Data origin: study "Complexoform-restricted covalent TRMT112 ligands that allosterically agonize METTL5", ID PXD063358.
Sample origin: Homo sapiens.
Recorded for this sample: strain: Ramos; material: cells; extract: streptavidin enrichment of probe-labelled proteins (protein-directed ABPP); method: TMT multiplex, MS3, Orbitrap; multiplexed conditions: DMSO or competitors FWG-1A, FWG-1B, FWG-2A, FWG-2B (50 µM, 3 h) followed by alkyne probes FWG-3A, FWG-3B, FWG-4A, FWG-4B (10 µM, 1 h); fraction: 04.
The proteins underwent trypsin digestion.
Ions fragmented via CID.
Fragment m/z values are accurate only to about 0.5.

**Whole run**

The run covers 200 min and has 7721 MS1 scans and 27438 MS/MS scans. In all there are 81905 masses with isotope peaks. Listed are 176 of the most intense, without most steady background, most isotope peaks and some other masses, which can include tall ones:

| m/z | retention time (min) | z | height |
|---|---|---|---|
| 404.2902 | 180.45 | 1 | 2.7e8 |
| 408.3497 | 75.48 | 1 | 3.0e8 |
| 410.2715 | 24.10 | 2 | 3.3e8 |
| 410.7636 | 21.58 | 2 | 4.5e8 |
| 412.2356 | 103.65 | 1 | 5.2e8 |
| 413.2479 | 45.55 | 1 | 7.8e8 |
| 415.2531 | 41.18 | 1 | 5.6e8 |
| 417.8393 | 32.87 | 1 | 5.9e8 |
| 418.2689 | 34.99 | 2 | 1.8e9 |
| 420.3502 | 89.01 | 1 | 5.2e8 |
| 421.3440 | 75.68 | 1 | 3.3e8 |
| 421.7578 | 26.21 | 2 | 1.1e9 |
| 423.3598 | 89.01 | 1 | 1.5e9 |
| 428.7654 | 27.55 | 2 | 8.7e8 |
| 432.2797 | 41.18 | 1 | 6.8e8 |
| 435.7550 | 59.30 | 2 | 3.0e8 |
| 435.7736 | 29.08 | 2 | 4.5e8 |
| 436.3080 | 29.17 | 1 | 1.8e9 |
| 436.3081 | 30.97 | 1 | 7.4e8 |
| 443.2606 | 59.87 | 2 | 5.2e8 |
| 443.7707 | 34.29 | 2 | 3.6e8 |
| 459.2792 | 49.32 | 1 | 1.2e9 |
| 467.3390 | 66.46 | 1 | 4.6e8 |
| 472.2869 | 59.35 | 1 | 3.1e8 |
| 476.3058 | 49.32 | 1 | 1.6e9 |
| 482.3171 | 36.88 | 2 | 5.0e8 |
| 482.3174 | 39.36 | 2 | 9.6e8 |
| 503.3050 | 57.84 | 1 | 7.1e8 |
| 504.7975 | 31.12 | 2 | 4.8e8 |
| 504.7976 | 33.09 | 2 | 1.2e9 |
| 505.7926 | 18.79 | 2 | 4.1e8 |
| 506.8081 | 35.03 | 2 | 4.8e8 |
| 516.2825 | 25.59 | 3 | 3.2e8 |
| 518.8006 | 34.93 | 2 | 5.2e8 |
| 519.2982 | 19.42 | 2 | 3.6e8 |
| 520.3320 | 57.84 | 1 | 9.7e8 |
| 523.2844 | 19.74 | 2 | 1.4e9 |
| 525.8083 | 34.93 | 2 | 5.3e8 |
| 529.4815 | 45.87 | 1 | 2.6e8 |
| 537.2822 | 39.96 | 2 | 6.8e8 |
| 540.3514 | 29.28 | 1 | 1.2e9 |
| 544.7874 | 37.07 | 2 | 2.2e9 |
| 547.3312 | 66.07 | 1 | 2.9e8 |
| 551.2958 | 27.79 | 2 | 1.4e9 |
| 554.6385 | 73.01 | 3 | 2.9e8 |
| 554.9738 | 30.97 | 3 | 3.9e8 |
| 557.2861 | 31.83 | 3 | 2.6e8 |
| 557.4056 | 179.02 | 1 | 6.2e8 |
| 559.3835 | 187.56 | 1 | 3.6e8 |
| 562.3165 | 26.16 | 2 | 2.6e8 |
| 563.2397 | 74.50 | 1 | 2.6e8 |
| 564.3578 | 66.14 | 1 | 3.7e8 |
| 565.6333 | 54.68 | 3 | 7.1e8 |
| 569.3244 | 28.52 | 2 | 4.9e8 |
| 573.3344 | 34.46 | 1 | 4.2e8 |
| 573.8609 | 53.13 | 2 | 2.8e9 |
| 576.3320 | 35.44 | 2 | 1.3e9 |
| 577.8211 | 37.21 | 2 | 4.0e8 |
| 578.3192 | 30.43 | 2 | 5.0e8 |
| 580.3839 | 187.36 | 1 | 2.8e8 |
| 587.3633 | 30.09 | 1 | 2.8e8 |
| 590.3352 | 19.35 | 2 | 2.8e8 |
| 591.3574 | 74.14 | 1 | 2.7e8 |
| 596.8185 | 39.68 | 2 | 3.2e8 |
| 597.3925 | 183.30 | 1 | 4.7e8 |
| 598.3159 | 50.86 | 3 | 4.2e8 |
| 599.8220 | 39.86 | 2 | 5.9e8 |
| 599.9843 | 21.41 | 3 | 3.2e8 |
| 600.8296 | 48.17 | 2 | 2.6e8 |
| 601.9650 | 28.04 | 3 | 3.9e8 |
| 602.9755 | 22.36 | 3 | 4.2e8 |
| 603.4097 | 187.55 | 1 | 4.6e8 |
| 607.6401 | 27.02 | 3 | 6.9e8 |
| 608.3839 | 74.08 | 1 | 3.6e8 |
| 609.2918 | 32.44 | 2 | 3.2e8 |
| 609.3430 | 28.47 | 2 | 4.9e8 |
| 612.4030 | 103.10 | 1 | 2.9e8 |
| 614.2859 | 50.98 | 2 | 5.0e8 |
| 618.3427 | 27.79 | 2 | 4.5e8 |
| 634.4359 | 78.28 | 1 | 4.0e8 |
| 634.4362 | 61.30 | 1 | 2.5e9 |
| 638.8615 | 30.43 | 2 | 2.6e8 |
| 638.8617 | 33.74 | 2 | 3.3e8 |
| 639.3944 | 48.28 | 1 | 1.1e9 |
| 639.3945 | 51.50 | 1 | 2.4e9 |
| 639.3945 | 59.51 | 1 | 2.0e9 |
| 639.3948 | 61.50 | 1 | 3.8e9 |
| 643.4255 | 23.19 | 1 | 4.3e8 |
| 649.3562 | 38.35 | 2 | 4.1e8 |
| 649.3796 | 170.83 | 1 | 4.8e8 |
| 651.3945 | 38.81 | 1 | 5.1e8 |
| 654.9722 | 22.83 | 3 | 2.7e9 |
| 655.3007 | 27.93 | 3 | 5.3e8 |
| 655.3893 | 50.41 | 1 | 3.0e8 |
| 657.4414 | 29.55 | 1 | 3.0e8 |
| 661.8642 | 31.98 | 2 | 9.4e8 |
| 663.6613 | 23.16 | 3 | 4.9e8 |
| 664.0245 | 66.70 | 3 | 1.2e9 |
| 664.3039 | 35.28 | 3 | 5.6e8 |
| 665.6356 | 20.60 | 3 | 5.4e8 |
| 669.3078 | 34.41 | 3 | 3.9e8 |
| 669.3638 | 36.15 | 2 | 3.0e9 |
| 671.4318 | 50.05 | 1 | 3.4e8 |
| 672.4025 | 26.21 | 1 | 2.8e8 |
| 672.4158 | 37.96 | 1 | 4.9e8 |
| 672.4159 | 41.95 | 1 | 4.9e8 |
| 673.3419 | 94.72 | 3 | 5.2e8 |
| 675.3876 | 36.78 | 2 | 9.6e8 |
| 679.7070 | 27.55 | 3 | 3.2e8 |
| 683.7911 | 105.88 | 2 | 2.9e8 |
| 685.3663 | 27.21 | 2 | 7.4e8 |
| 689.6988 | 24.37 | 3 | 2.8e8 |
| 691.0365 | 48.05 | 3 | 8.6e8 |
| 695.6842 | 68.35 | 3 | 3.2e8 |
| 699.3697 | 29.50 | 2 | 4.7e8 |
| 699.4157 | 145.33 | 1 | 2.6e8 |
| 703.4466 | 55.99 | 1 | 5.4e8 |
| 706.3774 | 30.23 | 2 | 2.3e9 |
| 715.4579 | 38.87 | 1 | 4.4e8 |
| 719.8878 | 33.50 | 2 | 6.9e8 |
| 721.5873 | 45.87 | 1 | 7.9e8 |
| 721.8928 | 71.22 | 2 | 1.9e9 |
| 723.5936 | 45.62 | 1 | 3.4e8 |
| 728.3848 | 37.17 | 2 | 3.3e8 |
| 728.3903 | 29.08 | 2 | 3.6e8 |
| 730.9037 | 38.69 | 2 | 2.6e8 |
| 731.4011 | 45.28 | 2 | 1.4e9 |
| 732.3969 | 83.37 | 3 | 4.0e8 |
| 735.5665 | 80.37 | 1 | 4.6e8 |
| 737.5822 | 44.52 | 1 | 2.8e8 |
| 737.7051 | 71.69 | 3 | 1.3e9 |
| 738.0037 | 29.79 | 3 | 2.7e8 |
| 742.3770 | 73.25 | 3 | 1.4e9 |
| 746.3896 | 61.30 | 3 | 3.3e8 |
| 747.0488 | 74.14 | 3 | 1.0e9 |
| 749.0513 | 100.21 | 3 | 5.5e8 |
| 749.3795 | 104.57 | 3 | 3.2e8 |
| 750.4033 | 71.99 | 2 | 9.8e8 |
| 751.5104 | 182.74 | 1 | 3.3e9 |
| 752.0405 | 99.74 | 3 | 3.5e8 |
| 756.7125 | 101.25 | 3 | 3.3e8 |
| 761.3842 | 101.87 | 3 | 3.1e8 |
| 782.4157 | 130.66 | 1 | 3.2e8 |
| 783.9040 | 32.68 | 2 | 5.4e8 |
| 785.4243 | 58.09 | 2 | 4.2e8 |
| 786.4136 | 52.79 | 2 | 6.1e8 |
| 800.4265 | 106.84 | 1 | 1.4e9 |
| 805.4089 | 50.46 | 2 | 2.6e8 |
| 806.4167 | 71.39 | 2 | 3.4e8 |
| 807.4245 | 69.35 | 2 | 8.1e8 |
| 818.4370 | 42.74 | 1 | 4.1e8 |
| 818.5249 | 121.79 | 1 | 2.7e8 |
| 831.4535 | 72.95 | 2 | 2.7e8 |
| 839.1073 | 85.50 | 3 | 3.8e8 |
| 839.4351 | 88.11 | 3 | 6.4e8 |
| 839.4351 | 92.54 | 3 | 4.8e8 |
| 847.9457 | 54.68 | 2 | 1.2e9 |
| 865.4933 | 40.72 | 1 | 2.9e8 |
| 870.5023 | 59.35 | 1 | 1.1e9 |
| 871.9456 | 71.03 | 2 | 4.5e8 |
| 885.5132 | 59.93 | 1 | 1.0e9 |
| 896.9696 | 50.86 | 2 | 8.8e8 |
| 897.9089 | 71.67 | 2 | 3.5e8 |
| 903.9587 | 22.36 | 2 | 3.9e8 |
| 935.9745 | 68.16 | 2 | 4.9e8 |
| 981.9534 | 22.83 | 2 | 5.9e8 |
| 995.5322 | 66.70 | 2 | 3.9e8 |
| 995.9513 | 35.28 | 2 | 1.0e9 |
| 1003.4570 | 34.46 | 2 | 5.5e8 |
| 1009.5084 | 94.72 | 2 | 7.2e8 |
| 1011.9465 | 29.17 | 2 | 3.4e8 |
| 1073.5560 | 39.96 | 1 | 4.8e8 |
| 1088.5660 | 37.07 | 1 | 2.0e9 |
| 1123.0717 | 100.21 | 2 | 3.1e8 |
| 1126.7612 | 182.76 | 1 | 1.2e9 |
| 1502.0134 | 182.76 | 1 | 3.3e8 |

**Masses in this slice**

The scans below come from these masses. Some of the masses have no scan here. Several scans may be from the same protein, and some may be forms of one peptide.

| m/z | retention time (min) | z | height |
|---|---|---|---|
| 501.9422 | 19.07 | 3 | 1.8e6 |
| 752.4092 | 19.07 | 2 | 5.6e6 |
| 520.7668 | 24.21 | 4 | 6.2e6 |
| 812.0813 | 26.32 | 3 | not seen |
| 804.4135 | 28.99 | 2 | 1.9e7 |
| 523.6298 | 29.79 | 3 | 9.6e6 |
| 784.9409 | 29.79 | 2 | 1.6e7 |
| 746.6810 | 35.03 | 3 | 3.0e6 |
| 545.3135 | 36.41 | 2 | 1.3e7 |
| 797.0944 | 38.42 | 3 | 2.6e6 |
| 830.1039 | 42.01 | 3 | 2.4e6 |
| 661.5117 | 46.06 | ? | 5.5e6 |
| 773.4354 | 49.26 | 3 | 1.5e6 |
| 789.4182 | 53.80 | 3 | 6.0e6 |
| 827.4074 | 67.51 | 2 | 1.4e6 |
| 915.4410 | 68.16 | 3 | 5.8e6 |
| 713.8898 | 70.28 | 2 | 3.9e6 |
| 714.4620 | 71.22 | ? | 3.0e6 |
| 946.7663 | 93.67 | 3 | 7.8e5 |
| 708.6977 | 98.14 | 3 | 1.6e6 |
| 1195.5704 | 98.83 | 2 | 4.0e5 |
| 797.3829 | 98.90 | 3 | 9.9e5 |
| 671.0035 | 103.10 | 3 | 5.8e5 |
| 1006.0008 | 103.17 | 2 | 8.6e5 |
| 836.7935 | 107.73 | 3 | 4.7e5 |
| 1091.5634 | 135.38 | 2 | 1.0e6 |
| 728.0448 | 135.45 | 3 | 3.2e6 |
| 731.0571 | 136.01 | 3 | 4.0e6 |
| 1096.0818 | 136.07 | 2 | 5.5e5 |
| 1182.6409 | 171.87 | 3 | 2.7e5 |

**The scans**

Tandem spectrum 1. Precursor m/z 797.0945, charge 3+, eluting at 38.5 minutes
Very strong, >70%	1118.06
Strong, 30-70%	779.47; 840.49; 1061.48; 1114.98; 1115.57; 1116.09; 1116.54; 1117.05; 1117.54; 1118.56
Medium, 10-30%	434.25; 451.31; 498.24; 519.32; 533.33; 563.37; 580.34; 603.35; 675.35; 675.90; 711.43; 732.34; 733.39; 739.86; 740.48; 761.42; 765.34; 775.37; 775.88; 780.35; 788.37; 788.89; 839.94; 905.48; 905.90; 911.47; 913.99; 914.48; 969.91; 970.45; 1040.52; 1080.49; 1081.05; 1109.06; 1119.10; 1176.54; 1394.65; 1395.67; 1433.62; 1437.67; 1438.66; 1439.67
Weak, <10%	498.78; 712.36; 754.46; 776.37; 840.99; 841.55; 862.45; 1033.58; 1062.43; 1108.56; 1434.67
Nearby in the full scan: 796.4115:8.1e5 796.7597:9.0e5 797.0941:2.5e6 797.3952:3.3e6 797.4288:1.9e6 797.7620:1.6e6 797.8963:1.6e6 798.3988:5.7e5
Top hit: (tmtpro)-EEK(tmtpro)PAGEEAEMEK(tmtpro)
Confidence in the match: firm
Other candidates: none close
Protein: CapZ-interacting protein (RCSD1, Q6JBY9)
Fragment annotation: 434.25 [b1]; 451.31 [y1]; 498.24 [b3++]; 563.37 [b2 or y2-NH3]; 580.34 [y2]; 675.35 [b7++]; 711.43 [y3]; 712.36 [y3 iso1]; 739.86 [b8++]; 775.37 [b9++]; 839.94 [b10++]; 840.49 [y4]; 911.47 [y5]; 914.48 [y11++]; 1040.52 [y6]; 1394.65 [y10]; 1395.67 [y10 iso1]

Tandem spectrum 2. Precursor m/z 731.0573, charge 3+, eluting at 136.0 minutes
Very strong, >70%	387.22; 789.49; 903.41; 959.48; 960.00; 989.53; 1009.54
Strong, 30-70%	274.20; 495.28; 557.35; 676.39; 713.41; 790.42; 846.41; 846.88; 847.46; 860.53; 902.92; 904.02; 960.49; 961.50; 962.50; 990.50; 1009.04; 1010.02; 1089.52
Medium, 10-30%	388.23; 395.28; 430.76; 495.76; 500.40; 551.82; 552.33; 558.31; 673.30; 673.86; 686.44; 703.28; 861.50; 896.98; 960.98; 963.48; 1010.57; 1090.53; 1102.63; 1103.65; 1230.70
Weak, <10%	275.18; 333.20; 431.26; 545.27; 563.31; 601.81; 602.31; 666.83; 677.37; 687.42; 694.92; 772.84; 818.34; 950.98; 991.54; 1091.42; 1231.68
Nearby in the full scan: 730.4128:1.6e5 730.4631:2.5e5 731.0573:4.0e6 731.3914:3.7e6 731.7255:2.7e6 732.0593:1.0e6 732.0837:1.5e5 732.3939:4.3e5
Top hit: (tmtpro)-EELIAELQDC(cam)EGLIVR
Confidence in the match: firm
Other candidates: none close
Protein: D-3-phosphoglycerate dehydrogenase (PHGDH, O43175)
Fragment annotation: 274.20 [y2]; 387.22 [y3]; 388.23 [y3 iso1]; 395.28 [b4++]; 430.76 [b5++]; 500.40 [y4]; 545.27 [y9++ or b2-H2O]; 551.82 [b7++]; 557.35 [y5]; 558.31 [y5 iso1]; 563.31 [b2]; 601.81 [y10++]; 666.83 [y11++]; 673.30 [b9++]; 676.39 [b3]; 677.37 [b3 iso1]; 686.44 [y6]; 687.42 [y6 iso1]; 789.49 [b4]; 790.42 [b4 iso1]; 818.34 [b11++]; 846.41 [y7]; 846.88 [b12++]; 860.53 [b5]; 861.50 [b5 iso1]; 903.41 [b13++]; 959.48 [b14++]; 961.50 [y8]; 962.50 [y8 iso1]; 989.53 [b6]; 990.50 [b6 iso1]; 1009.04 [b15++]; 1089.52 [y9]; 1090.53 [y9 iso1]; 1102.63 [b7]; 1103.65 [b7 iso1]; 1230.70 [b8]; 1231.68 [b8 iso1]

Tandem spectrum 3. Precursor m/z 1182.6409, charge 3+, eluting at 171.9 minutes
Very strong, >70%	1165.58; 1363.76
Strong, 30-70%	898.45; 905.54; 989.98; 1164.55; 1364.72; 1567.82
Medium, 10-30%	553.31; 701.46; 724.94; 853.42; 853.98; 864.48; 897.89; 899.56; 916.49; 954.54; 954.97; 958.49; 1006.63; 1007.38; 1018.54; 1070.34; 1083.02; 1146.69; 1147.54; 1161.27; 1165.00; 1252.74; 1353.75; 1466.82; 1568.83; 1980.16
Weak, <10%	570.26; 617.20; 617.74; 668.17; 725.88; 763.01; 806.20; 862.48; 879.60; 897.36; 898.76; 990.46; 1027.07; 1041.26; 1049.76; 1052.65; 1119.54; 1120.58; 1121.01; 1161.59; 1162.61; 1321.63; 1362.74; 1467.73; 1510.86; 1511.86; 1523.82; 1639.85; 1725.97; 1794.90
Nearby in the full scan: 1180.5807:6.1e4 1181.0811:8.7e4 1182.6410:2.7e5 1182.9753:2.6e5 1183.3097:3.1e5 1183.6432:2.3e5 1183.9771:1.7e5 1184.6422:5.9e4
Top hit: (tmtpro)-TM(ox)PLTSTSLTIGSLALAGM(ox)PFLTGFYSK(tmtpro)
Confidence in the match: firm
Other candidates: none close
Protein: NADH-ubiquinone oxidoreductase chain 5 (MT-ND5, P03915)
Fragment annotation: 553.31 [b2]; 570.26 [b8++]; 701.46 [y3]; 853.42 [b14-H2O++]; 862.48 [b14++]; 864.48 [b5]; 898.45 [b15++]; 905.54 [y5]; 954.54 [b16++]; 989.98 [b17++]; 1006.63 [y6]; 1018.54 [b18++]; 1052.65 [b7]; 1083.02 [b19-H2O++]; 1119.54 [y7]; 1120.58 [y7 iso1]; 1252.74 [b9]; 1353.75 [b10]; 1363.76 [y9]; 1364.72 [y9 iso1]; 1466.82 [b11]; 1467.73 [b11 iso1]; 1510.86 [y10]; 1511.86 [y10 iso1]; 1523.82 [b12]; 1567.82 [y11]; 1568.83 [y11 iso1]; 1794.90 [b15]

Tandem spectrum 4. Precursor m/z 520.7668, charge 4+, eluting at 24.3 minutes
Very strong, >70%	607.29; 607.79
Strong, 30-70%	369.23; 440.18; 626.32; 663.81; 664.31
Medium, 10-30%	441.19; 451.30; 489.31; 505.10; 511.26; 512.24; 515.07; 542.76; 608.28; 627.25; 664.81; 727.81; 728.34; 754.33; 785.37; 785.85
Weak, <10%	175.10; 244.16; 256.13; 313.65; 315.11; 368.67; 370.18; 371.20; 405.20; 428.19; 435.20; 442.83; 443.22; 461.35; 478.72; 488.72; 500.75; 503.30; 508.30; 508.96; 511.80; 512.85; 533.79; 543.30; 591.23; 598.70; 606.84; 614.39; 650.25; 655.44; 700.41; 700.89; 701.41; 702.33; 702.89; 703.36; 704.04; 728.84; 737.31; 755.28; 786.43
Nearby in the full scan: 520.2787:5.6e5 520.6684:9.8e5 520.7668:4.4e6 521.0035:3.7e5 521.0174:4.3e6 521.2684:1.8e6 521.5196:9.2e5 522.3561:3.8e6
Top hit: (tmtpro)-ALHDQSQELQDAAGHR
Confidence in the match: firm
Other candidates: none close
Protein: HAUS augmin-like complex subunit 5 (HAUS5, O94927)
Fragment annotation: 175.10 [y1]; 256.13 [y5++]; 369.23 [y3]; 370.18 [y3 iso1]; 440.18 [y4]; 441.19 [y4 iso1]; 461.35 [a2]; 489.31 [b2]; 511.26 [y5]; 542.76 [b7++]; 607.29 [b8++]; 626.32 [y6]; 627.25 [y6 iso1]; 663.81 [b9++]; 727.81 [y13++ or b10++]; 737.31 [y7-NH3]; 754.33 [y7]; 755.28 [y7 iso1]; 785.37 [b11++]

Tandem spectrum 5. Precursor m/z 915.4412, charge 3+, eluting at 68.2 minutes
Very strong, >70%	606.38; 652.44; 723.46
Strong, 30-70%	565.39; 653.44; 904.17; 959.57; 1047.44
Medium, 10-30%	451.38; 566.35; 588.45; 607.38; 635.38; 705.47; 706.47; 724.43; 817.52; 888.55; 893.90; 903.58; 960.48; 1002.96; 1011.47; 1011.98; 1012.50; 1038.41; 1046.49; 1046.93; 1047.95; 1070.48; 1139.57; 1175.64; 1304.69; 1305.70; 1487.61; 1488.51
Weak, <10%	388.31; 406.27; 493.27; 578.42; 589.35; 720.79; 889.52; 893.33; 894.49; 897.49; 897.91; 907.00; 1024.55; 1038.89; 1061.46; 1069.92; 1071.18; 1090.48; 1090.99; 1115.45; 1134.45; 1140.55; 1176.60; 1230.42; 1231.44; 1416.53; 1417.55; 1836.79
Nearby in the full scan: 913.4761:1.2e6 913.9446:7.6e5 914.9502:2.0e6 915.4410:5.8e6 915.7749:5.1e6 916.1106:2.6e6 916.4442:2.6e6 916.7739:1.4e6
Top hit: (tmtpro)-TSIPNAASEEGDEDDWASNK(tmtpro)
Confidence in the match: firm
Other candidates: none close
Protein: Wee1-like protein kinase (WEE1, P30291)
Fragment annotation: 406.27 [b1]; 451.38 [y1]; 493.27 [b2]; 565.39 [y2]; 566.35 [y2 iso1]; 578.42 [a3]; 588.45 [b3-H2O or b9++]; 606.38 [b3]; 607.38 [b3 iso1]; 635.38 [y3-NH3]; 652.44 [y3]; 653.44 [y3 iso1]; 705.47 [y4-H2O]; 706.47 [y4-NH3]; 720.79 [y10++]; 723.46 [y4]; 724.43 [y4 iso1]; 817.52 [b5]; 888.55 [b6]; 889.52 [b6 iso1]; 893.33 [y13++]; 959.57 [b7]; 960.48 [b7 iso1]; 1011.47 [b16++]; 1024.55 [y6]; 1047.44 [b17++]; 1069.92 [y17++]; 1090.48 [b18++]; 1139.57 [y7]; 1140.55 [y7 iso1]; 1175.64 [b9]; 1176.60 [b9 iso1]; 1304.69 [b10]; 1305.70 [b10 iso1]

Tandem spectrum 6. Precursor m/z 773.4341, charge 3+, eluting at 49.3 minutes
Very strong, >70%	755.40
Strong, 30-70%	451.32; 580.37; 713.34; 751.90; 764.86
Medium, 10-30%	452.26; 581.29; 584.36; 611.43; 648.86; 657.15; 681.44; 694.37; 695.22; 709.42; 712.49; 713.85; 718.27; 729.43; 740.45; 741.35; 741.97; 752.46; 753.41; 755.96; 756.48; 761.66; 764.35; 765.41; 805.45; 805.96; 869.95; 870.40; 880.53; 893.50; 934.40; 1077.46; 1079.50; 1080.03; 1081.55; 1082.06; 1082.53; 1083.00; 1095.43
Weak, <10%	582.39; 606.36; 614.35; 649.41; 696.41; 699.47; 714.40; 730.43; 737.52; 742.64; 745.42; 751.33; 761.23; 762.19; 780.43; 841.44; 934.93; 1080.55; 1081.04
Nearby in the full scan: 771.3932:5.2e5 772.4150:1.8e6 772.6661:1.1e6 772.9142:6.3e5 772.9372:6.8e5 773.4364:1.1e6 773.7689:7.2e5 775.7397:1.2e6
Top hit: (tmtpro)-K(tmtpro)TAEEEELAEEK(tmtpro)
Confidence in the match: firm
Other candidates: none close
Protein: Nucleolar protein 8 (NOL8, Q76FK4)
Fragment annotation: 451.32 [y1]; 452.26 [y1 iso1]; 580.37 [y2]; 581.29 [y2 iso1]; 584.36 [b5++]; 648.86 [b6++]; 709.42 [y3]; 713.34 [b7++]; 737.52 [b1]; 780.43 [y4]; 805.45 [b9++]; 869.95 [b10++]; 893.50 [y5]

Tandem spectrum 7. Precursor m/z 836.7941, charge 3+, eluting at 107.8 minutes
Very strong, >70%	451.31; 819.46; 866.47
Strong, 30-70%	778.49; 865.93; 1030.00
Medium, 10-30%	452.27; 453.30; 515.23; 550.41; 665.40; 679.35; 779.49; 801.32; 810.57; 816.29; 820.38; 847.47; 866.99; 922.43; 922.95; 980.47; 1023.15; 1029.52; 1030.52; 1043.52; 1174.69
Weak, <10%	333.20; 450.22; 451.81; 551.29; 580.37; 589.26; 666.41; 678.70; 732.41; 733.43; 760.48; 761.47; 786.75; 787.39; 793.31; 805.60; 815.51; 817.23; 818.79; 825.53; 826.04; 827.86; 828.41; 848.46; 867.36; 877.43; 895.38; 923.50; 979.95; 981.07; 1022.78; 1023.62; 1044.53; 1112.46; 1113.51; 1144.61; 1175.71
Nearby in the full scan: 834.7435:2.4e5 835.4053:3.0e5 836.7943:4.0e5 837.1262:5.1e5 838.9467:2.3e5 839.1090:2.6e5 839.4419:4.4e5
Top hit: (tmtpro)-NAELDPVTTEEQVLDVK(tmtpro)
Confidence in the match: firm
Other candidates: none close
Protein: Mitofusin-2 (MFN2, O95140)
Fragment annotation: 333.20 [y3++]; 451.31 [y1]; 550.41 [y2]; 551.29 [y2 iso1]; 665.40 [y3]; 666.41 [y3 iso1]; 732.41 [b4]; 760.48 [y4-H2O]; 778.49 [y4]; 779.49 [y4 iso1]; 816.29 [b12++]; 819.46 [a5]; 847.47 [b5]; 848.46 [b5 iso1]; 865.93 [b13++]; 877.43 [y5]; 922.95 [b14++]; 980.47 [b15++]; 1030.00 [b16++]; 1043.52 [b7]; 1044.53 [b7 iso1]; 1144.61 [b8]

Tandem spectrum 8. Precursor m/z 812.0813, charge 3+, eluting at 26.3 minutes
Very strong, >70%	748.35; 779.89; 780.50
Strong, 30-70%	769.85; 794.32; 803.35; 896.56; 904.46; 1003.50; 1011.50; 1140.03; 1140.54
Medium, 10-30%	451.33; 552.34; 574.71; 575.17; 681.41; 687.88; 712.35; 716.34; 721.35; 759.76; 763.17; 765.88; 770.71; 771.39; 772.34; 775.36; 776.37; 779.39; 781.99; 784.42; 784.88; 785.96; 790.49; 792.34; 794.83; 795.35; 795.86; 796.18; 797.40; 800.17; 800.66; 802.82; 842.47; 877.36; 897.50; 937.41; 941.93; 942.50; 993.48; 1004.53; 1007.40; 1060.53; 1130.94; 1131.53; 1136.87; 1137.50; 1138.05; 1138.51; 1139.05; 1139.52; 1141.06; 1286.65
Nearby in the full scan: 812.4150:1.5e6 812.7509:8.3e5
Top hit: (tmtpro)-VQNEEVGPEHDSQETK(tmtpro)
Confidence in the match: firm
Other candidates: none close
Protein: CapZ-interacting protein (RCSD1, Q6JBY9)
Fragment annotation: 451.33 [y1]; 552.34 [y2]; 681.41 [y3]; 687.88 [y9++]; 712.35 [b10++]; 716.34 [y10++]; 765.88 [y11++]; 769.85 [b11++]; 775.36 [b4]; 877.36 [b13++]; 896.56 [y5]; 897.50 [y5 iso1]; 904.46 [b5]; 941.93 [b14++]; 993.48 [y6-H2O]; 1003.50 [b6]; 1004.53 [b6 iso1]; 1011.50 [y6]; 1060.53 [b7]; 1131.53 [y7-NH3]; 1286.65 [b9]

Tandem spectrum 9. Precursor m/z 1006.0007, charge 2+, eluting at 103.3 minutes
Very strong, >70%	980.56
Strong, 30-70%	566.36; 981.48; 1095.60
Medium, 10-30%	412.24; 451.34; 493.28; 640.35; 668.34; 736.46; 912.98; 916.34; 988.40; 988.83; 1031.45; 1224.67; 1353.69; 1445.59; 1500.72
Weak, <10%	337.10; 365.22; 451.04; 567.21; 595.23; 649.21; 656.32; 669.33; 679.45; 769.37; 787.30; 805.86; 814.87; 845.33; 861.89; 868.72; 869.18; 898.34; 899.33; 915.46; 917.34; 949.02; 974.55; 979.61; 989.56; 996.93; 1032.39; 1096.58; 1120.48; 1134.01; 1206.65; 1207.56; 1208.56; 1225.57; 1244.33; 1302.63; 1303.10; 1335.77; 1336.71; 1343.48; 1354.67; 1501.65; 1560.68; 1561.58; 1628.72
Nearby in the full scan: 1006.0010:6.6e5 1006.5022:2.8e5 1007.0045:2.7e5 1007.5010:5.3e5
Top hit: EGPVQFEEDPFGLDK(tmtpro)
Confidence in the match: firm
Other candidates: none close
Protein: SNW domain-containing protein 1 (SNW1, Q13573)
Fragment annotation: 365.22 [b4-H2O]; 451.34 [y1]; 493.28 [b5-H2O]; 566.36 [y2]; 567.21 [y2 iso1]; 640.35 [b6-H2O]; 668.34 [y9-H2O++]; 679.45 [y3]; 736.46 [y4]; 769.37 [b7-H2O]; 787.30 [b7]; 814.87 [y11++]; 898.34 [b8-H2O]; 899.33 [b8-NH3]; 912.98 [y13++]; 916.34 [b8]; 917.34 [b8 iso1]; 980.56 [y6]; 981.48 [y6 iso1]; 996.93 [precursor-H2O++]; 1031.45 [b9]; 1032.39 [b9 iso1]; 1095.60 [y7]; 1096.58 [y7 iso1]; 1206.65 [y8-H2O]; 1207.56 [y8-NH3]; 1224.67 [y8]; 1225.57 [y8 iso1]; 1335.77 [y9-H2O]; 1353.69 [y9]; 1354.67 [y9 iso1]; 1445.59 [b13]; 1500.72 [y10]; 1501.65 [y10 iso1]; 1560.68 [b14]; 1561.58 [b14 iso1]; 1628.72 [y11]

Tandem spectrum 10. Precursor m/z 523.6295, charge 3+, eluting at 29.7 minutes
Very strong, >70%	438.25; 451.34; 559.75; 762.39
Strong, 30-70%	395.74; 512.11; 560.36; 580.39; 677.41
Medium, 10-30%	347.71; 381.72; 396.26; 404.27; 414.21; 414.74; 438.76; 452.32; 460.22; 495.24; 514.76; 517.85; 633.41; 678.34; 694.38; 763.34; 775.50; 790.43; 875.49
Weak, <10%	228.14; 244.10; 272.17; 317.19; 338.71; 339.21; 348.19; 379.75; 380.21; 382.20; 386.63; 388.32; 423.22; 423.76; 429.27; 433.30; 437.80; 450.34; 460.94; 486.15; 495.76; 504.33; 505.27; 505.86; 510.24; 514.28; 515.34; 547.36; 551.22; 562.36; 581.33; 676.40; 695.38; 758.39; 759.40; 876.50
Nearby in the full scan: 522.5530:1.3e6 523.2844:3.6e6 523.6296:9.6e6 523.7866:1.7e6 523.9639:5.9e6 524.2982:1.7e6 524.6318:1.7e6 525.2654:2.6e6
Top hit: (tmtpro)-QAEELNEK(tmtpro)
Confidence in the match: firm
Other candidates: none close
Protein: ATP-dependent DNA helicase Q1 (RECQL, P46063)
Fragment annotation: 347.71 [y3++]; 381.72 [b4++]; 404.27 [y4++]; 429.27 [b5-H2O++]; 438.25 [b5++]; 451.34 [y1]; 452.32 [y1 iso1]; 495.24 [b6++]; 504.33 [b2]; 517.85 [precursor-H2O+++]; 559.75 [b7++]; 562.36 [y2-H2O]; 580.39 [y2]; 581.33 [y2 iso1]; 633.41 [b3]; 676.40 [y3-H2O]; 677.41 [y3-NH3]; 678.34 [y3-NH3 iso1]; 694.38 [y3]; 695.38 [y3 iso1]; 762.39 [b4]; 763.34 [b4 iso1]; 875.49 [b5]; 876.50 [b5 iso1]

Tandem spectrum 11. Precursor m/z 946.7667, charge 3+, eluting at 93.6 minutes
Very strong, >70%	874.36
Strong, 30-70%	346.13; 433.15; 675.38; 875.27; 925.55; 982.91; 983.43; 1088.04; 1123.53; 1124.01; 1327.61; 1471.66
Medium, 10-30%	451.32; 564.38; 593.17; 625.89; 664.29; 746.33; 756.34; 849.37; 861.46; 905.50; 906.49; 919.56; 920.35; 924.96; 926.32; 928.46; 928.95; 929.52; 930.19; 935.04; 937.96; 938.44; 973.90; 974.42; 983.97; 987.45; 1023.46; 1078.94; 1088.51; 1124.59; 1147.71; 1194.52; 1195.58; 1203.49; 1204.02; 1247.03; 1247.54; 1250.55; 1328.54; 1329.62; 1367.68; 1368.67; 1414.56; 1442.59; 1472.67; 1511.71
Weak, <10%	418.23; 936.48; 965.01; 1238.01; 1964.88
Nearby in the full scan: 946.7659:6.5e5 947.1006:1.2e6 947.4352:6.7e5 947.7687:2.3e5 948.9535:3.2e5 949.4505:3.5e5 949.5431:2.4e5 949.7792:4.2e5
Top hit: (tmtpro)-DLGDGSSSTGSVGSPDQLPLAC(cam)SPDD
Confidence in the match: firm
Other candidates: none close
Protein: Coiled-coil domain-containing protein 85B (CCDC85B, Q15834)
Fragment annotation: 346.13 [y3]; 433.15 [y4]; 593.17 [y5]; 664.29 [y6]; 756.34 [b14++]; 849.37 [b6]; 874.36 [y8]; 875.27 [y8 iso1]; 936.48 [b7]; 973.90 [b18-H2O++]; 982.91 [b18++]; 987.45 [y9]; 1023.46 [b8]; 1088.04 [b20++]; 1123.53 [b21++]; 1194.52 [b22-H2O++]; 1204.02 [b22++]; 1238.01 [b23-H2O++]; 1247.03 [b23++]; 1250.55 [b11-H2O]; 1327.61 [y12]; 1328.54 [y12 iso1]; 1367.68 [b12]; 1368.67 [b12 iso1]; 1414.56 [y13]; 1471.66 [y14]; 1472.67 [y14 iso1]; 1511.71 [b14]; 1964.88 [b18]

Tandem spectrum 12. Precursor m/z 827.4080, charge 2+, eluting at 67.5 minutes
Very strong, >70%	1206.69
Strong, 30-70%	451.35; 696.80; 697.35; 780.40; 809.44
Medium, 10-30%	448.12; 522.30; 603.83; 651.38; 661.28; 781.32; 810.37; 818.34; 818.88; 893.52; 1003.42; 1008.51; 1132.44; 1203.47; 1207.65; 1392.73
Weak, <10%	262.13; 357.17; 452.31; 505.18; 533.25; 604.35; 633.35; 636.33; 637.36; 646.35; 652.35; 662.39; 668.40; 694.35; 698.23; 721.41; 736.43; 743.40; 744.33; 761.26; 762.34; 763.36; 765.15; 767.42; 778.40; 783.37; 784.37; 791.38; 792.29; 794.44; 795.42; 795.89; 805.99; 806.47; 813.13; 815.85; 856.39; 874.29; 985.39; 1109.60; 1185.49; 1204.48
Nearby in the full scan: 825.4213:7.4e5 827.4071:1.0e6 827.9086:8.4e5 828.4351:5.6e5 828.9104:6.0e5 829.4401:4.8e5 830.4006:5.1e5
Top hit: TC(cam)WPTDLEEAK(tmtpro)
Confidence in the match: firm
Other candidates: none close
Protein: Exportin-5 (XPO5, Q9HAV4)
Fragment annotation: 262.13 [b2]; 448.12 [b3]; 451.35 [y1]; 452.31 [y1 iso1]; 522.30 [y2]; 603.83 [y8++]; 633.35 [y3-H2O]; 646.35 [b5]; 651.38 [y3]; 652.35 [y3 iso1]; 696.80 [y9++]; 743.40 [b6-H2O]; 761.26 [b6]; 763.36 [y4-NH3]; 780.40 [y4]; 781.32 [y4 iso1]; 818.34 [precursor-H2O++]; 856.39 [b7-H2O]; 874.29 [b7]; 893.52 [y5]; 985.39 [b8-H2O]; 1003.42 [b8]; 1008.51 [y6]; 1109.60 [y7]; 1132.44 [b9]; 1185.49 [b10-H2O]; 1203.47 [b10]; 1204.48 [b10 iso1]; 1206.69 [y8]; 1207.65 [y8 iso1]; 1392.73 [y9]

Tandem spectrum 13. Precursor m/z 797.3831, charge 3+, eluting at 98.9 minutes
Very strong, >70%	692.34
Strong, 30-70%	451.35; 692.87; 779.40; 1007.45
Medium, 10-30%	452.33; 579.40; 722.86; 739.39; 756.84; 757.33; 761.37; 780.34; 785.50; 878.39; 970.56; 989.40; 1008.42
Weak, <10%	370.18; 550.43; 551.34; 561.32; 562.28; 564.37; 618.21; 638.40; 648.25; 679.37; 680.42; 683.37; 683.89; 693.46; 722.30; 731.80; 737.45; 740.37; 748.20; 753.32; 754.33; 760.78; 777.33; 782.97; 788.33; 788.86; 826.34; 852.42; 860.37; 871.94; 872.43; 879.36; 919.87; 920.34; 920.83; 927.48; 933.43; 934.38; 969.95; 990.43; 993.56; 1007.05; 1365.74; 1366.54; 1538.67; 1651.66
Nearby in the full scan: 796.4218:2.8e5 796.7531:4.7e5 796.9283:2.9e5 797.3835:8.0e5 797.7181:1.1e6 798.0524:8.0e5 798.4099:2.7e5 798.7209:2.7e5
Top hit: LEFEETEEPDFTALC(cam)QK(tmtpro)
Confidence in the match: firm
Other candidates: none close
Protein: Retinoblastoma-associated protein (RB1, P06400)
Fragment annotation: 370.18 [y3++]; 451.35 [y1]; 452.33 [y1 iso1]; 561.32 [y2-H2O]; 579.40 [y2]; 648.25 [b5]; 692.34 [y9++]; 739.39 [y3]; 740.37 [y3 iso1]; 756.84 [y10++]; 760.78 [b13-H2O++]; 826.34 [b14++]; 852.42 [y4]; 860.37 [b7-H2O]; 871.94 [y12++]; 878.39 [b7]; 879.36 [b7 iso1]; 927.48 [y13-H2O++]; 970.56 [b16++]; 989.40 [b8-H2O]; 990.43 [b8-H2O iso1]; 1007.45 [b8]; 1008.42 [b8 iso1]; 1365.74 [y9-H2O]; 1538.67 [b13]; 1651.66 [b14]

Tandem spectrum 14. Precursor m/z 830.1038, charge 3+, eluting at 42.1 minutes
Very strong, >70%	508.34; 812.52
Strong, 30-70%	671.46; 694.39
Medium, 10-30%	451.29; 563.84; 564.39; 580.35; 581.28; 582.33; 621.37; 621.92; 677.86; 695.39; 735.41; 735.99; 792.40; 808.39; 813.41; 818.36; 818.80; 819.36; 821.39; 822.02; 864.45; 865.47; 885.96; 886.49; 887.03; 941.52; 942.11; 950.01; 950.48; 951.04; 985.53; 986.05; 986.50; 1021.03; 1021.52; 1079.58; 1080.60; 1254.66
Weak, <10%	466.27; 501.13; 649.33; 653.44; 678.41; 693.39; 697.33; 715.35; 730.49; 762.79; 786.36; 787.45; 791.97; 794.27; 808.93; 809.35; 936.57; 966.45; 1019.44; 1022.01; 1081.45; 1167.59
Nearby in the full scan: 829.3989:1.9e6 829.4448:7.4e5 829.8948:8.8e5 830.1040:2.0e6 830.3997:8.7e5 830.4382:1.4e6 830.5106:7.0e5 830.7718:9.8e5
Top hit: SDSGTAAQTSLDIDK(tmtpro)NEK(tmtpro)
Confidence in the match: firm
Other candidates: none close
Protein: BRCA1-A complex subunit RAP80 (UIMC1, Q96RL1)
Fragment annotation: 451.29 [y1]; 580.35 [y2]; 621.37 [y5++]; 694.39 [y3]; 695.39 [y3 iso1]; 762.79 [y16+++]; 791.97 [y8++]; 886.49 [y10++]; 950.48 [y11++]; 985.53 [y12++]; 1021.52 [y13++]

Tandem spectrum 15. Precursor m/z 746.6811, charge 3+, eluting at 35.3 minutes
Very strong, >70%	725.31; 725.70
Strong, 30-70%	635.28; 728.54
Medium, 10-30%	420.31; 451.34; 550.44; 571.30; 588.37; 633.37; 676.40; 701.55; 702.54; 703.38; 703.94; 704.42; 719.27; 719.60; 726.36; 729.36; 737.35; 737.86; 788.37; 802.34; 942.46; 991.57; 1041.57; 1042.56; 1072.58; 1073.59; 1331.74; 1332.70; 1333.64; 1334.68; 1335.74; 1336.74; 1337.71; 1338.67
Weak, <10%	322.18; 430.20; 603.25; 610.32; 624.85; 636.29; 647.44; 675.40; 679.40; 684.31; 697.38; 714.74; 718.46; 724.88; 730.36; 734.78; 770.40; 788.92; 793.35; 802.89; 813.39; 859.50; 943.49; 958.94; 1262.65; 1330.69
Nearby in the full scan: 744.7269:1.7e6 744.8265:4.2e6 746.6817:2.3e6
Top hit: (tmtpro)-GIIIM(ox)GEDDDSHPSEM(ox)R
Confidence in the match: fair
Other candidates: (tmtpro)-GIIIMGEDDDSH(ox)PSEM(ox)R, speculative
The peaks do not settle the modification site.
Protein: PITH domain-containing protein 1 (PITHD1, Q9GZP4)
Fragment annotation under the best match: 322.18 [y2]; 430.20 [y7++]; 451.34 [y3]; 588.37 [b3]; 635.28 [y5]; 636.29 [y5 iso1]; 701.55 [b4]; 725.31 [b11-H2O++]; 802.34 [b12++]; 859.50 [y7]; 958.94 [b15++]

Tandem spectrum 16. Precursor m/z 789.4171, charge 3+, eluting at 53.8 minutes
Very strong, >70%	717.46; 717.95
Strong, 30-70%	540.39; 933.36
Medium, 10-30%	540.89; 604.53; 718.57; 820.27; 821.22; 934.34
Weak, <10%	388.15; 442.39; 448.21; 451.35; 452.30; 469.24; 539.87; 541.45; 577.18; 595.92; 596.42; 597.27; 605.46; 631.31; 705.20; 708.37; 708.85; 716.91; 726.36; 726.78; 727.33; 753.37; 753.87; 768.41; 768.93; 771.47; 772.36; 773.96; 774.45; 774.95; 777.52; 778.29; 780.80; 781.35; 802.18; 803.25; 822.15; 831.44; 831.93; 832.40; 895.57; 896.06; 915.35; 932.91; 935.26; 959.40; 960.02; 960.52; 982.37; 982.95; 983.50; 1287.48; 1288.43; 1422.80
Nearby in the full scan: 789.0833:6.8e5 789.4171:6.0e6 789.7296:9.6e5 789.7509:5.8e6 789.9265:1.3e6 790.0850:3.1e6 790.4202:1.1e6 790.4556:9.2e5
Top hit: (ac)-M(ox)EEEQDLPEQPVK(tmtpro)K(tmtpro)
Confidence in the match: firm
Other candidates: none close
Protein: Protein phosphatase EYA3 (EYA3, Q99504)
Fragment annotation: 442.39 [y2++]; 451.35 [y1]; 452.30 [y1 iso1]; 540.39 [y4++]; 577.18 [b4]; 604.53 [y5++]; 705.20 [b5]; 717.46 [y7++]; 773.96 [y8++]; 802.18 [b6-H2O]; 820.27 [b6]; 821.22 [b6 iso1]; 831.44 [y9++]; 895.57 [y10++]; 915.35 [b7-H2O]; 933.36 [b7]; 934.34 [b7 iso1]; 960.52 [y11++]; 1287.48 [b10]; 1288.43 [b10 iso1]

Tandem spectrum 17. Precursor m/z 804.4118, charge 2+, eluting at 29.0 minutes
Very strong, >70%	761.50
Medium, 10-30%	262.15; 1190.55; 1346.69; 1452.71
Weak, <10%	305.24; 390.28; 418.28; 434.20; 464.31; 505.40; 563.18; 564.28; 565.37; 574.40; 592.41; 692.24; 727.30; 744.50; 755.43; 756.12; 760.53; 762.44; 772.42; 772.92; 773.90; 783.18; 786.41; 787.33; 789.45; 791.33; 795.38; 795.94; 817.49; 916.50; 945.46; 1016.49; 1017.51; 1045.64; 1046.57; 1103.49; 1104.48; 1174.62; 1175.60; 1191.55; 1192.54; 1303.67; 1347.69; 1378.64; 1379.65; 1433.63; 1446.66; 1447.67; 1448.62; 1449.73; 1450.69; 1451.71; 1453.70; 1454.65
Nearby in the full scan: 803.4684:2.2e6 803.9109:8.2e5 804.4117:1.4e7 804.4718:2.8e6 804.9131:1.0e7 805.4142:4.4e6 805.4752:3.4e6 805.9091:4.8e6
Top hit: (tmtpro)-ISSPQVEEGDSR
Confidence in the match: firm
Other candidates: none close
Protein: Wee1-like protein kinase (WEE1, P30291)
Fragment annotation: 262.15 [y2]; 390.28 [a1]; 418.28 [b1]; 434.20 [y4]; 505.40 [b2]; 563.18 [y5]; 574.40 [b3-H2O]; 592.41 [b3]; 795.38 [precursor-H2O++]; 817.49 [b5]; 916.50 [b6]; 1016.49 [y9]; 1017.51 [y9 iso1]; 1045.64 [b7]; 1046.57 [b7 iso1]; 1103.49 [y10]; 1104.48 [y10 iso1]; 1174.62 [b8]; 1175.60 [b8 iso1]; 1190.55 [y11]; 1191.55 [y11 iso1]; 1346.69 [b10]; 1347.69 [b10 iso1]

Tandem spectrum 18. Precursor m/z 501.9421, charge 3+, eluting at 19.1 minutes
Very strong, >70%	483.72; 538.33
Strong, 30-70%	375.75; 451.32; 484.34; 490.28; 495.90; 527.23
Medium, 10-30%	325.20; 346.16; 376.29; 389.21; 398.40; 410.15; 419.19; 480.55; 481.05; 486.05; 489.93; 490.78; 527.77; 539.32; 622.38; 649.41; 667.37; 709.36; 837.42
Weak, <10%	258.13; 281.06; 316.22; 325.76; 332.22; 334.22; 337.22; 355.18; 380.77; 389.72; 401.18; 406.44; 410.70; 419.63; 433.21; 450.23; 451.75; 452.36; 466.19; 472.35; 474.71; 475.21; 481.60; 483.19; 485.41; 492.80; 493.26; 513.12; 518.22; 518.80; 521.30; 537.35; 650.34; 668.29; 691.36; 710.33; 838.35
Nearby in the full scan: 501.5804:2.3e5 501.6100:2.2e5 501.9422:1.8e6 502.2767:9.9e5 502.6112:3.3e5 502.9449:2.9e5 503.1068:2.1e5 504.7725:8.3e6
Top hit: (tmtpro)-TDTSQESK(tmtpro)
Confidence in the match: firm
Other candidates: none close
Protein: Exportin-5 (XPO5, Q9HAV4)
Fragment annotation: 334.22 [y3++]; 346.16 [b4-H2O++]; 355.18 [b4++]; 398.40 [y4++]; 419.19 [b5++]; 451.32 [y1]; 474.71 [b6-H2O++]; 483.72 [b6++]; 493.26 [a2]; 495.90 [precursor-H2O+++]; 527.23 [b7++]; 538.33 [y2]; 539.32 [y2 iso1]; 622.38 [b3]; 649.41 [y3-H2O]; 667.37 [y3]; 668.29 [y3 iso1]; 691.36 [b4-H2O]; 709.36 [b4]; 710.33 [b4 iso1]; 837.42 [b5]; 838.35 [b5 iso1]

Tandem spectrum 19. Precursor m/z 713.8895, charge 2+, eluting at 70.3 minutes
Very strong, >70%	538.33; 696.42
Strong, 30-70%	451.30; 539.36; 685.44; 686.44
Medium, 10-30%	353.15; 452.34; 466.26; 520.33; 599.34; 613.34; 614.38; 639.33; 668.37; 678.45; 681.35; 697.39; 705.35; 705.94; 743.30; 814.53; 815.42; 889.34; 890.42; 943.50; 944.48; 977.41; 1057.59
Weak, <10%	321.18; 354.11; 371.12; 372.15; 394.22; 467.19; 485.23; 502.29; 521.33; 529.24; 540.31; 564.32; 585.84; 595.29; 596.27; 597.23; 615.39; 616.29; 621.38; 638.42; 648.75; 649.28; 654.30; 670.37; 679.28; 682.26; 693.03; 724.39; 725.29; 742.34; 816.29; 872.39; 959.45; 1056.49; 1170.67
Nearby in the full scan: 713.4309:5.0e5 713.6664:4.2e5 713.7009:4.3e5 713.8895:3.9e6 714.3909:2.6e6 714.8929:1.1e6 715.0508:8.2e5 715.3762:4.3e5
Top hit: EQILEEFSK(tmtpro)
Confidence in the match: firm
Other candidates: none close
Protein: Heterogeneous nuclear ribonucleoprotein Q (SYNCRIP, O60506)
Fragment annotation: 353.15 [b3-H2O]; 371.12 [b3]; 451.30 [y1]; 452.34 [y1 iso1]; 466.26 [b4-H2O]; 520.33 [y2-H2O]; 538.33 [y2]; 595.29 [b5-H2O]; 613.34 [b5]; 649.28 [y8++]; 668.37 [y3-NH3]; 685.44 [y3]; 724.39 [b6-H2O]; 725.29 [b6-NH3]; 742.34 [b6]; 814.53 [y4]; 872.39 [b7-NH3]; 889.34 [b7]; 943.50 [y5]; 959.45 [b8-NH3]; 1056.49 [y6]

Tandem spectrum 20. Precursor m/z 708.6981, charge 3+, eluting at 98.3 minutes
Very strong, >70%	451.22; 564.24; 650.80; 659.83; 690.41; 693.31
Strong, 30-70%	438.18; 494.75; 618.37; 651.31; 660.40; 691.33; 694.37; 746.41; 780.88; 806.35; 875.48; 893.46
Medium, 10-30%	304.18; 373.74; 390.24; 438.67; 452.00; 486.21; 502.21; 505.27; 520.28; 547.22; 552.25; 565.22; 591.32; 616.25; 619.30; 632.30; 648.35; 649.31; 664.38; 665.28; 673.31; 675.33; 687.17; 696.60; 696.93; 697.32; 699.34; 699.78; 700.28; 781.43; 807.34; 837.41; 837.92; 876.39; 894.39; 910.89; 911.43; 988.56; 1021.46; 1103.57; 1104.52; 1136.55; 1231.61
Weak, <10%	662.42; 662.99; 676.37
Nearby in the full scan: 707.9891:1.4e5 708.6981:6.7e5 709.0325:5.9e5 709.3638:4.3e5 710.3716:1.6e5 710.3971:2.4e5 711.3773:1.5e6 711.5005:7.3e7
Top hit: (tmtpro)-AEIQELDQSLELM(ox)ER
Confidence in the match: firm
Other candidates: none close
Protein: HAUS augmin-like complex subunit 5 (HAUS5, O94927)
Fragment annotation: 304.18 [y2]; 451.22 [y3]; 505.27 [b2]; 547.22 [y4-NH3]; 552.25 [b7++]; 564.24 [y4]; 565.22 [y4 iso1]; 616.25 [b8++ or y10-H2O++]; 618.37 [b3]; 619.30 [b3 iso1]; 650.80 [b9-H2O++]; 659.83 [b9++]; 675.33 [y5-H2O]; 693.31 [y5]; 694.37 [y5 iso1]; 746.41 [b4]; 780.88 [b11++]; 806.35 [y6]; 807.34 [y6 iso1]; 837.41 [b12++]; 875.48 [b5]; 876.39 [b5 iso1]; 893.46 [y7]; 894.39 [y7 iso1]; 910.89 [b13++]; 988.56 [b6]; 1021.46 [y8]; 1103.57 [b7]; 1104.52 [b7 iso1]; 1136.55 [y9]; 1231.61 [b8]

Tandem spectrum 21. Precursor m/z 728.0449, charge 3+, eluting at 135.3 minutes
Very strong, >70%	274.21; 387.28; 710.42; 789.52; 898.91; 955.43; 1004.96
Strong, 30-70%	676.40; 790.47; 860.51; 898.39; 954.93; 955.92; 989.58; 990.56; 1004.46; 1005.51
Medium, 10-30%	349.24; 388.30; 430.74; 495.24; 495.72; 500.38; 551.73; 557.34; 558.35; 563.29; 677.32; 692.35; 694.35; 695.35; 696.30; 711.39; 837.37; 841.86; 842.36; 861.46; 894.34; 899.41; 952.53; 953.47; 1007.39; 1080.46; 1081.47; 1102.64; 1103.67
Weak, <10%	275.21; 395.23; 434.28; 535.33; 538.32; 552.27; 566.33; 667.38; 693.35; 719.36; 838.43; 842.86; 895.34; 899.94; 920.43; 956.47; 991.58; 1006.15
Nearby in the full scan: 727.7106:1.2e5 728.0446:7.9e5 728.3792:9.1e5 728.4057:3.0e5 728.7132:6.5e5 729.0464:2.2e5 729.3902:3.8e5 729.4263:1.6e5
Against scan 2, the neutral mass is about 9.04 Da lighter. Recurring here: scan 2's b4, b5, b6, b7, y2, y3, y4 and y5. Shifted by that mass, divided by the ion's charge: scan 2's b12++ to 842.36, b13++ to 898.91, b14++ to 955.43, b15++ to 1004.96, y7 to 837.37.
Top hit: (tmtpro)-EELIAELQDC(triox)EGLIVR
Confidence in the match: good
Other candidates: none close
Protein: D-3-phosphoglycerate dehydrogenase (PHGDH, O43175)
Fragment annotation: 274.21 [y2]; 387.28 [y3]; 388.30 [y3 iso1]; 434.28 [b1]; 500.38 [y4]; 535.33 [a2]; 557.34 [y5]; 558.35 [y5 iso1]; 563.29 [b2]; 676.40 [b3]; 677.32 [b3 iso1]; 789.52 [b4]; 790.47 [b4 iso1]; 837.37 [y7]; 838.43 [y7 iso1]; 842.36 [b12++]; 860.51 [b5]; 861.46 [b5 iso1]; 898.91 [b13++]; 952.53 [y8]; 955.43 [b14++]; 989.58 [b6]; 990.56 [b6 iso1]; 1004.96 [b15++]; 1080.46 [y9]; 1081.47 [y9 iso1]; 1102.64 [b7]; 1103.67 [b7 iso1]

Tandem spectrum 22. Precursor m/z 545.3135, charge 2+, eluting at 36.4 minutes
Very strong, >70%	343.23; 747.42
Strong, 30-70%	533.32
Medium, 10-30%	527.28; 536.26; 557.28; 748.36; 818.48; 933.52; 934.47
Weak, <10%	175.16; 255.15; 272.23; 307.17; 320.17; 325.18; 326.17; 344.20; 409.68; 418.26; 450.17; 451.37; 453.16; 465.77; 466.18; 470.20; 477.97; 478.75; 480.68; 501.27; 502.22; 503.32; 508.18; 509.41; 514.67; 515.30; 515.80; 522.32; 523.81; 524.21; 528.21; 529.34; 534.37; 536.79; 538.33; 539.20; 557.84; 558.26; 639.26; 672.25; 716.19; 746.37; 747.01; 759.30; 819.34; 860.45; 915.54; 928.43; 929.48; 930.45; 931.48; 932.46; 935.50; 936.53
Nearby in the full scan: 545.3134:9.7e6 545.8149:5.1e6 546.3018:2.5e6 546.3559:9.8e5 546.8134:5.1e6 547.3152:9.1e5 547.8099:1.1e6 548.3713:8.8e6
Top hit: (tmtpro)-LDVDAPR
Confidence in the match: firm
Other candidates: none close
Protein: SEC14-like protein 1 (SEC14L1, Q92503)
Fragment annotation: 175.16 [y1]; 255.15 [y2-NH3]; 272.23 [y2]; 325.18 [y3-H2O]; 343.23 [y3]; 418.26 [b1]; 515.30 [b2-H2O]; 533.32 [b2]; 534.37 [b2 iso1]; 536.26 [precursor-H2O++]; 557.28 [y5]; 672.25 [y6]; 747.42 [b4]; 748.36 [b4 iso1]; 818.48 [b5]; 819.34 [b5 iso1]; 915.54 [b6]

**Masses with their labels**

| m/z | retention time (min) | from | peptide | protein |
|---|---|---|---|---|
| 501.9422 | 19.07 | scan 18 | (tmtpro)-TDTSQESK(tmtpro) | XPO5 |
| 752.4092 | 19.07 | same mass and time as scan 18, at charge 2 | (tmtpro)-TDTSQESK(tmtpro) | XPO5 |
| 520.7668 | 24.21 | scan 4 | (tmtpro)-ALHDQSQELQDAAGHR | HAUS5 |
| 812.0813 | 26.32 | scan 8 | (tmtpro)-VQNEEVGPEHDSQETK(tmtpro) | RCSD1 |
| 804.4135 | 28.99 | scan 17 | (tmtpro)-ISSPQVEEGDSR | WEE1 |
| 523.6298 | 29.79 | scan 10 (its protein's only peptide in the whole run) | (tmtpro)-QAEELNEK(tmtpro) | RECQL (rests on one peptide) |
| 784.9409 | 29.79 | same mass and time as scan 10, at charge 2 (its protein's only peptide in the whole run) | (tmtpro)-QAEELNEK(tmtpro) | RECQL (rests on one peptide) |
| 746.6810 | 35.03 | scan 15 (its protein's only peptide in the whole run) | (tmtpro)-GIIIM(ox)GEDDDSHPSEM(ox)R (site uncertain) | PITHD1 (rests on one peptide) |
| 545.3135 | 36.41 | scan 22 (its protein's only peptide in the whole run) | (tmtpro)-LDVDAPR | SEC14L1 (rests on one peptide) |
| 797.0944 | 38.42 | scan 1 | (tmtpro)-EEK(tmtpro)PAGEEAEMEK(tmtpro) | RCSD1 |
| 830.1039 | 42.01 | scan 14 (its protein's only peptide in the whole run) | SDSGTAAQTSLDIDK(tmtpro)NEK(tmtpro) | UIMC1 (rests on one peptide) |
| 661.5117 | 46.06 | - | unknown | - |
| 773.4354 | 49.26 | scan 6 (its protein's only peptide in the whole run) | (tmtpro)-K(tmtpro)TAEEEELAEEK(tmtpro) | NOL8 (rests on one peptide) |
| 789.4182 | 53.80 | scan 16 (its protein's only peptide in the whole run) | (ac)-M(ox)EEEQDLPEQPVK(tmtpro)K(tmtpro) | EYA3 (rests on one peptide) |
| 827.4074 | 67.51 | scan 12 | TC(cam)WPTDLEEAK(tmtpro) | XPO5 |
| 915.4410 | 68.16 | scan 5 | (tmtpro)-TSIPNAASEEGDEDDWASNK(tmtpro) | WEE1 |
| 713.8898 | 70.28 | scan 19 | EQILEEFSK(tmtpro) | SYNCRIP |
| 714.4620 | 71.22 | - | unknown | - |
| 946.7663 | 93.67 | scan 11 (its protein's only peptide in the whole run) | (tmtpro)-DLGDGSSSTGSVGSPDQLPLAC(cam)SPDD | CCDC85B (rests on one peptide) |
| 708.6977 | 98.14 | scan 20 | (tmtpro)-AEIQELDQSLELM(ox)ER | HAUS5 |
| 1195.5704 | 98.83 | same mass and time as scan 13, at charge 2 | LEFEETEEPDFTALC(cam)QK(tmtpro) | RB1 |
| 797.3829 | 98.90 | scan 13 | LEFEETEEPDFTALC(cam)QK(tmtpro) | RB1 |
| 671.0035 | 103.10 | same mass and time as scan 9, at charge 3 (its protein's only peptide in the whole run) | EGPVQFEEDPFGLDK(tmtpro) | SNW1 (rests on one peptide) |
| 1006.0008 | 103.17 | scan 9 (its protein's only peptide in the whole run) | EGPVQFEEDPFGLDK(tmtpro) | SNW1 (rests on one peptide) |
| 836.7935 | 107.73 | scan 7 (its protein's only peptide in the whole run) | (tmtpro)-NAELDPVTTEEQVLDVK(tmtpro) | MFN2 (rests on one peptide) |
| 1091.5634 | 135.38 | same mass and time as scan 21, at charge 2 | (tmtpro)-EELIAELQDC(triox)EGLIVR | PHGDH |
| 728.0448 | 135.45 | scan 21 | (tmtpro)-EELIAELQDC(triox)EGLIVR | PHGDH |
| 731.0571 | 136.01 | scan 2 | (tmtpro)-EELIAELQDC(cam)EGLIVR | PHGDH |
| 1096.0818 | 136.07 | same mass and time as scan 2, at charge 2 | (tmtpro)-EELIAELQDC(cam)EGLIVR | PHGDH |
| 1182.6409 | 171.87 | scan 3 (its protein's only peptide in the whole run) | (tmtpro)-TM(ox)PLTSTSLTIGSLALAGM(ox)PFLTGFYSK(tmtpro) | MT-ND5 (rests on one peptide) |

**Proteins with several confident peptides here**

- Scans 1 and 8: 2 peptides of CapZ-interacting protein (RCSD1, Q6JBY9). These scans cover residues 301-313 and 322-337 of its 416 residues.
- Scans 4 and 20: 2 peptides of HAUS augmin-like complex subunit 5 (HAUS5, O94927). These scans cover residues 89-103 and 357-372 of its 633 residues.
- Scans 5 and 17: 2 peptides of Wee1-like protein kinase (WEE1, P30291). These scans cover residues 437-456 and 470-481 of its 646 residues.
- Scans 12 and 18: 2 peptides of Exportin-5 (XPO5, Q9HAV4). These scans cover residues 209-216 and 735-745 of its 1204 residues.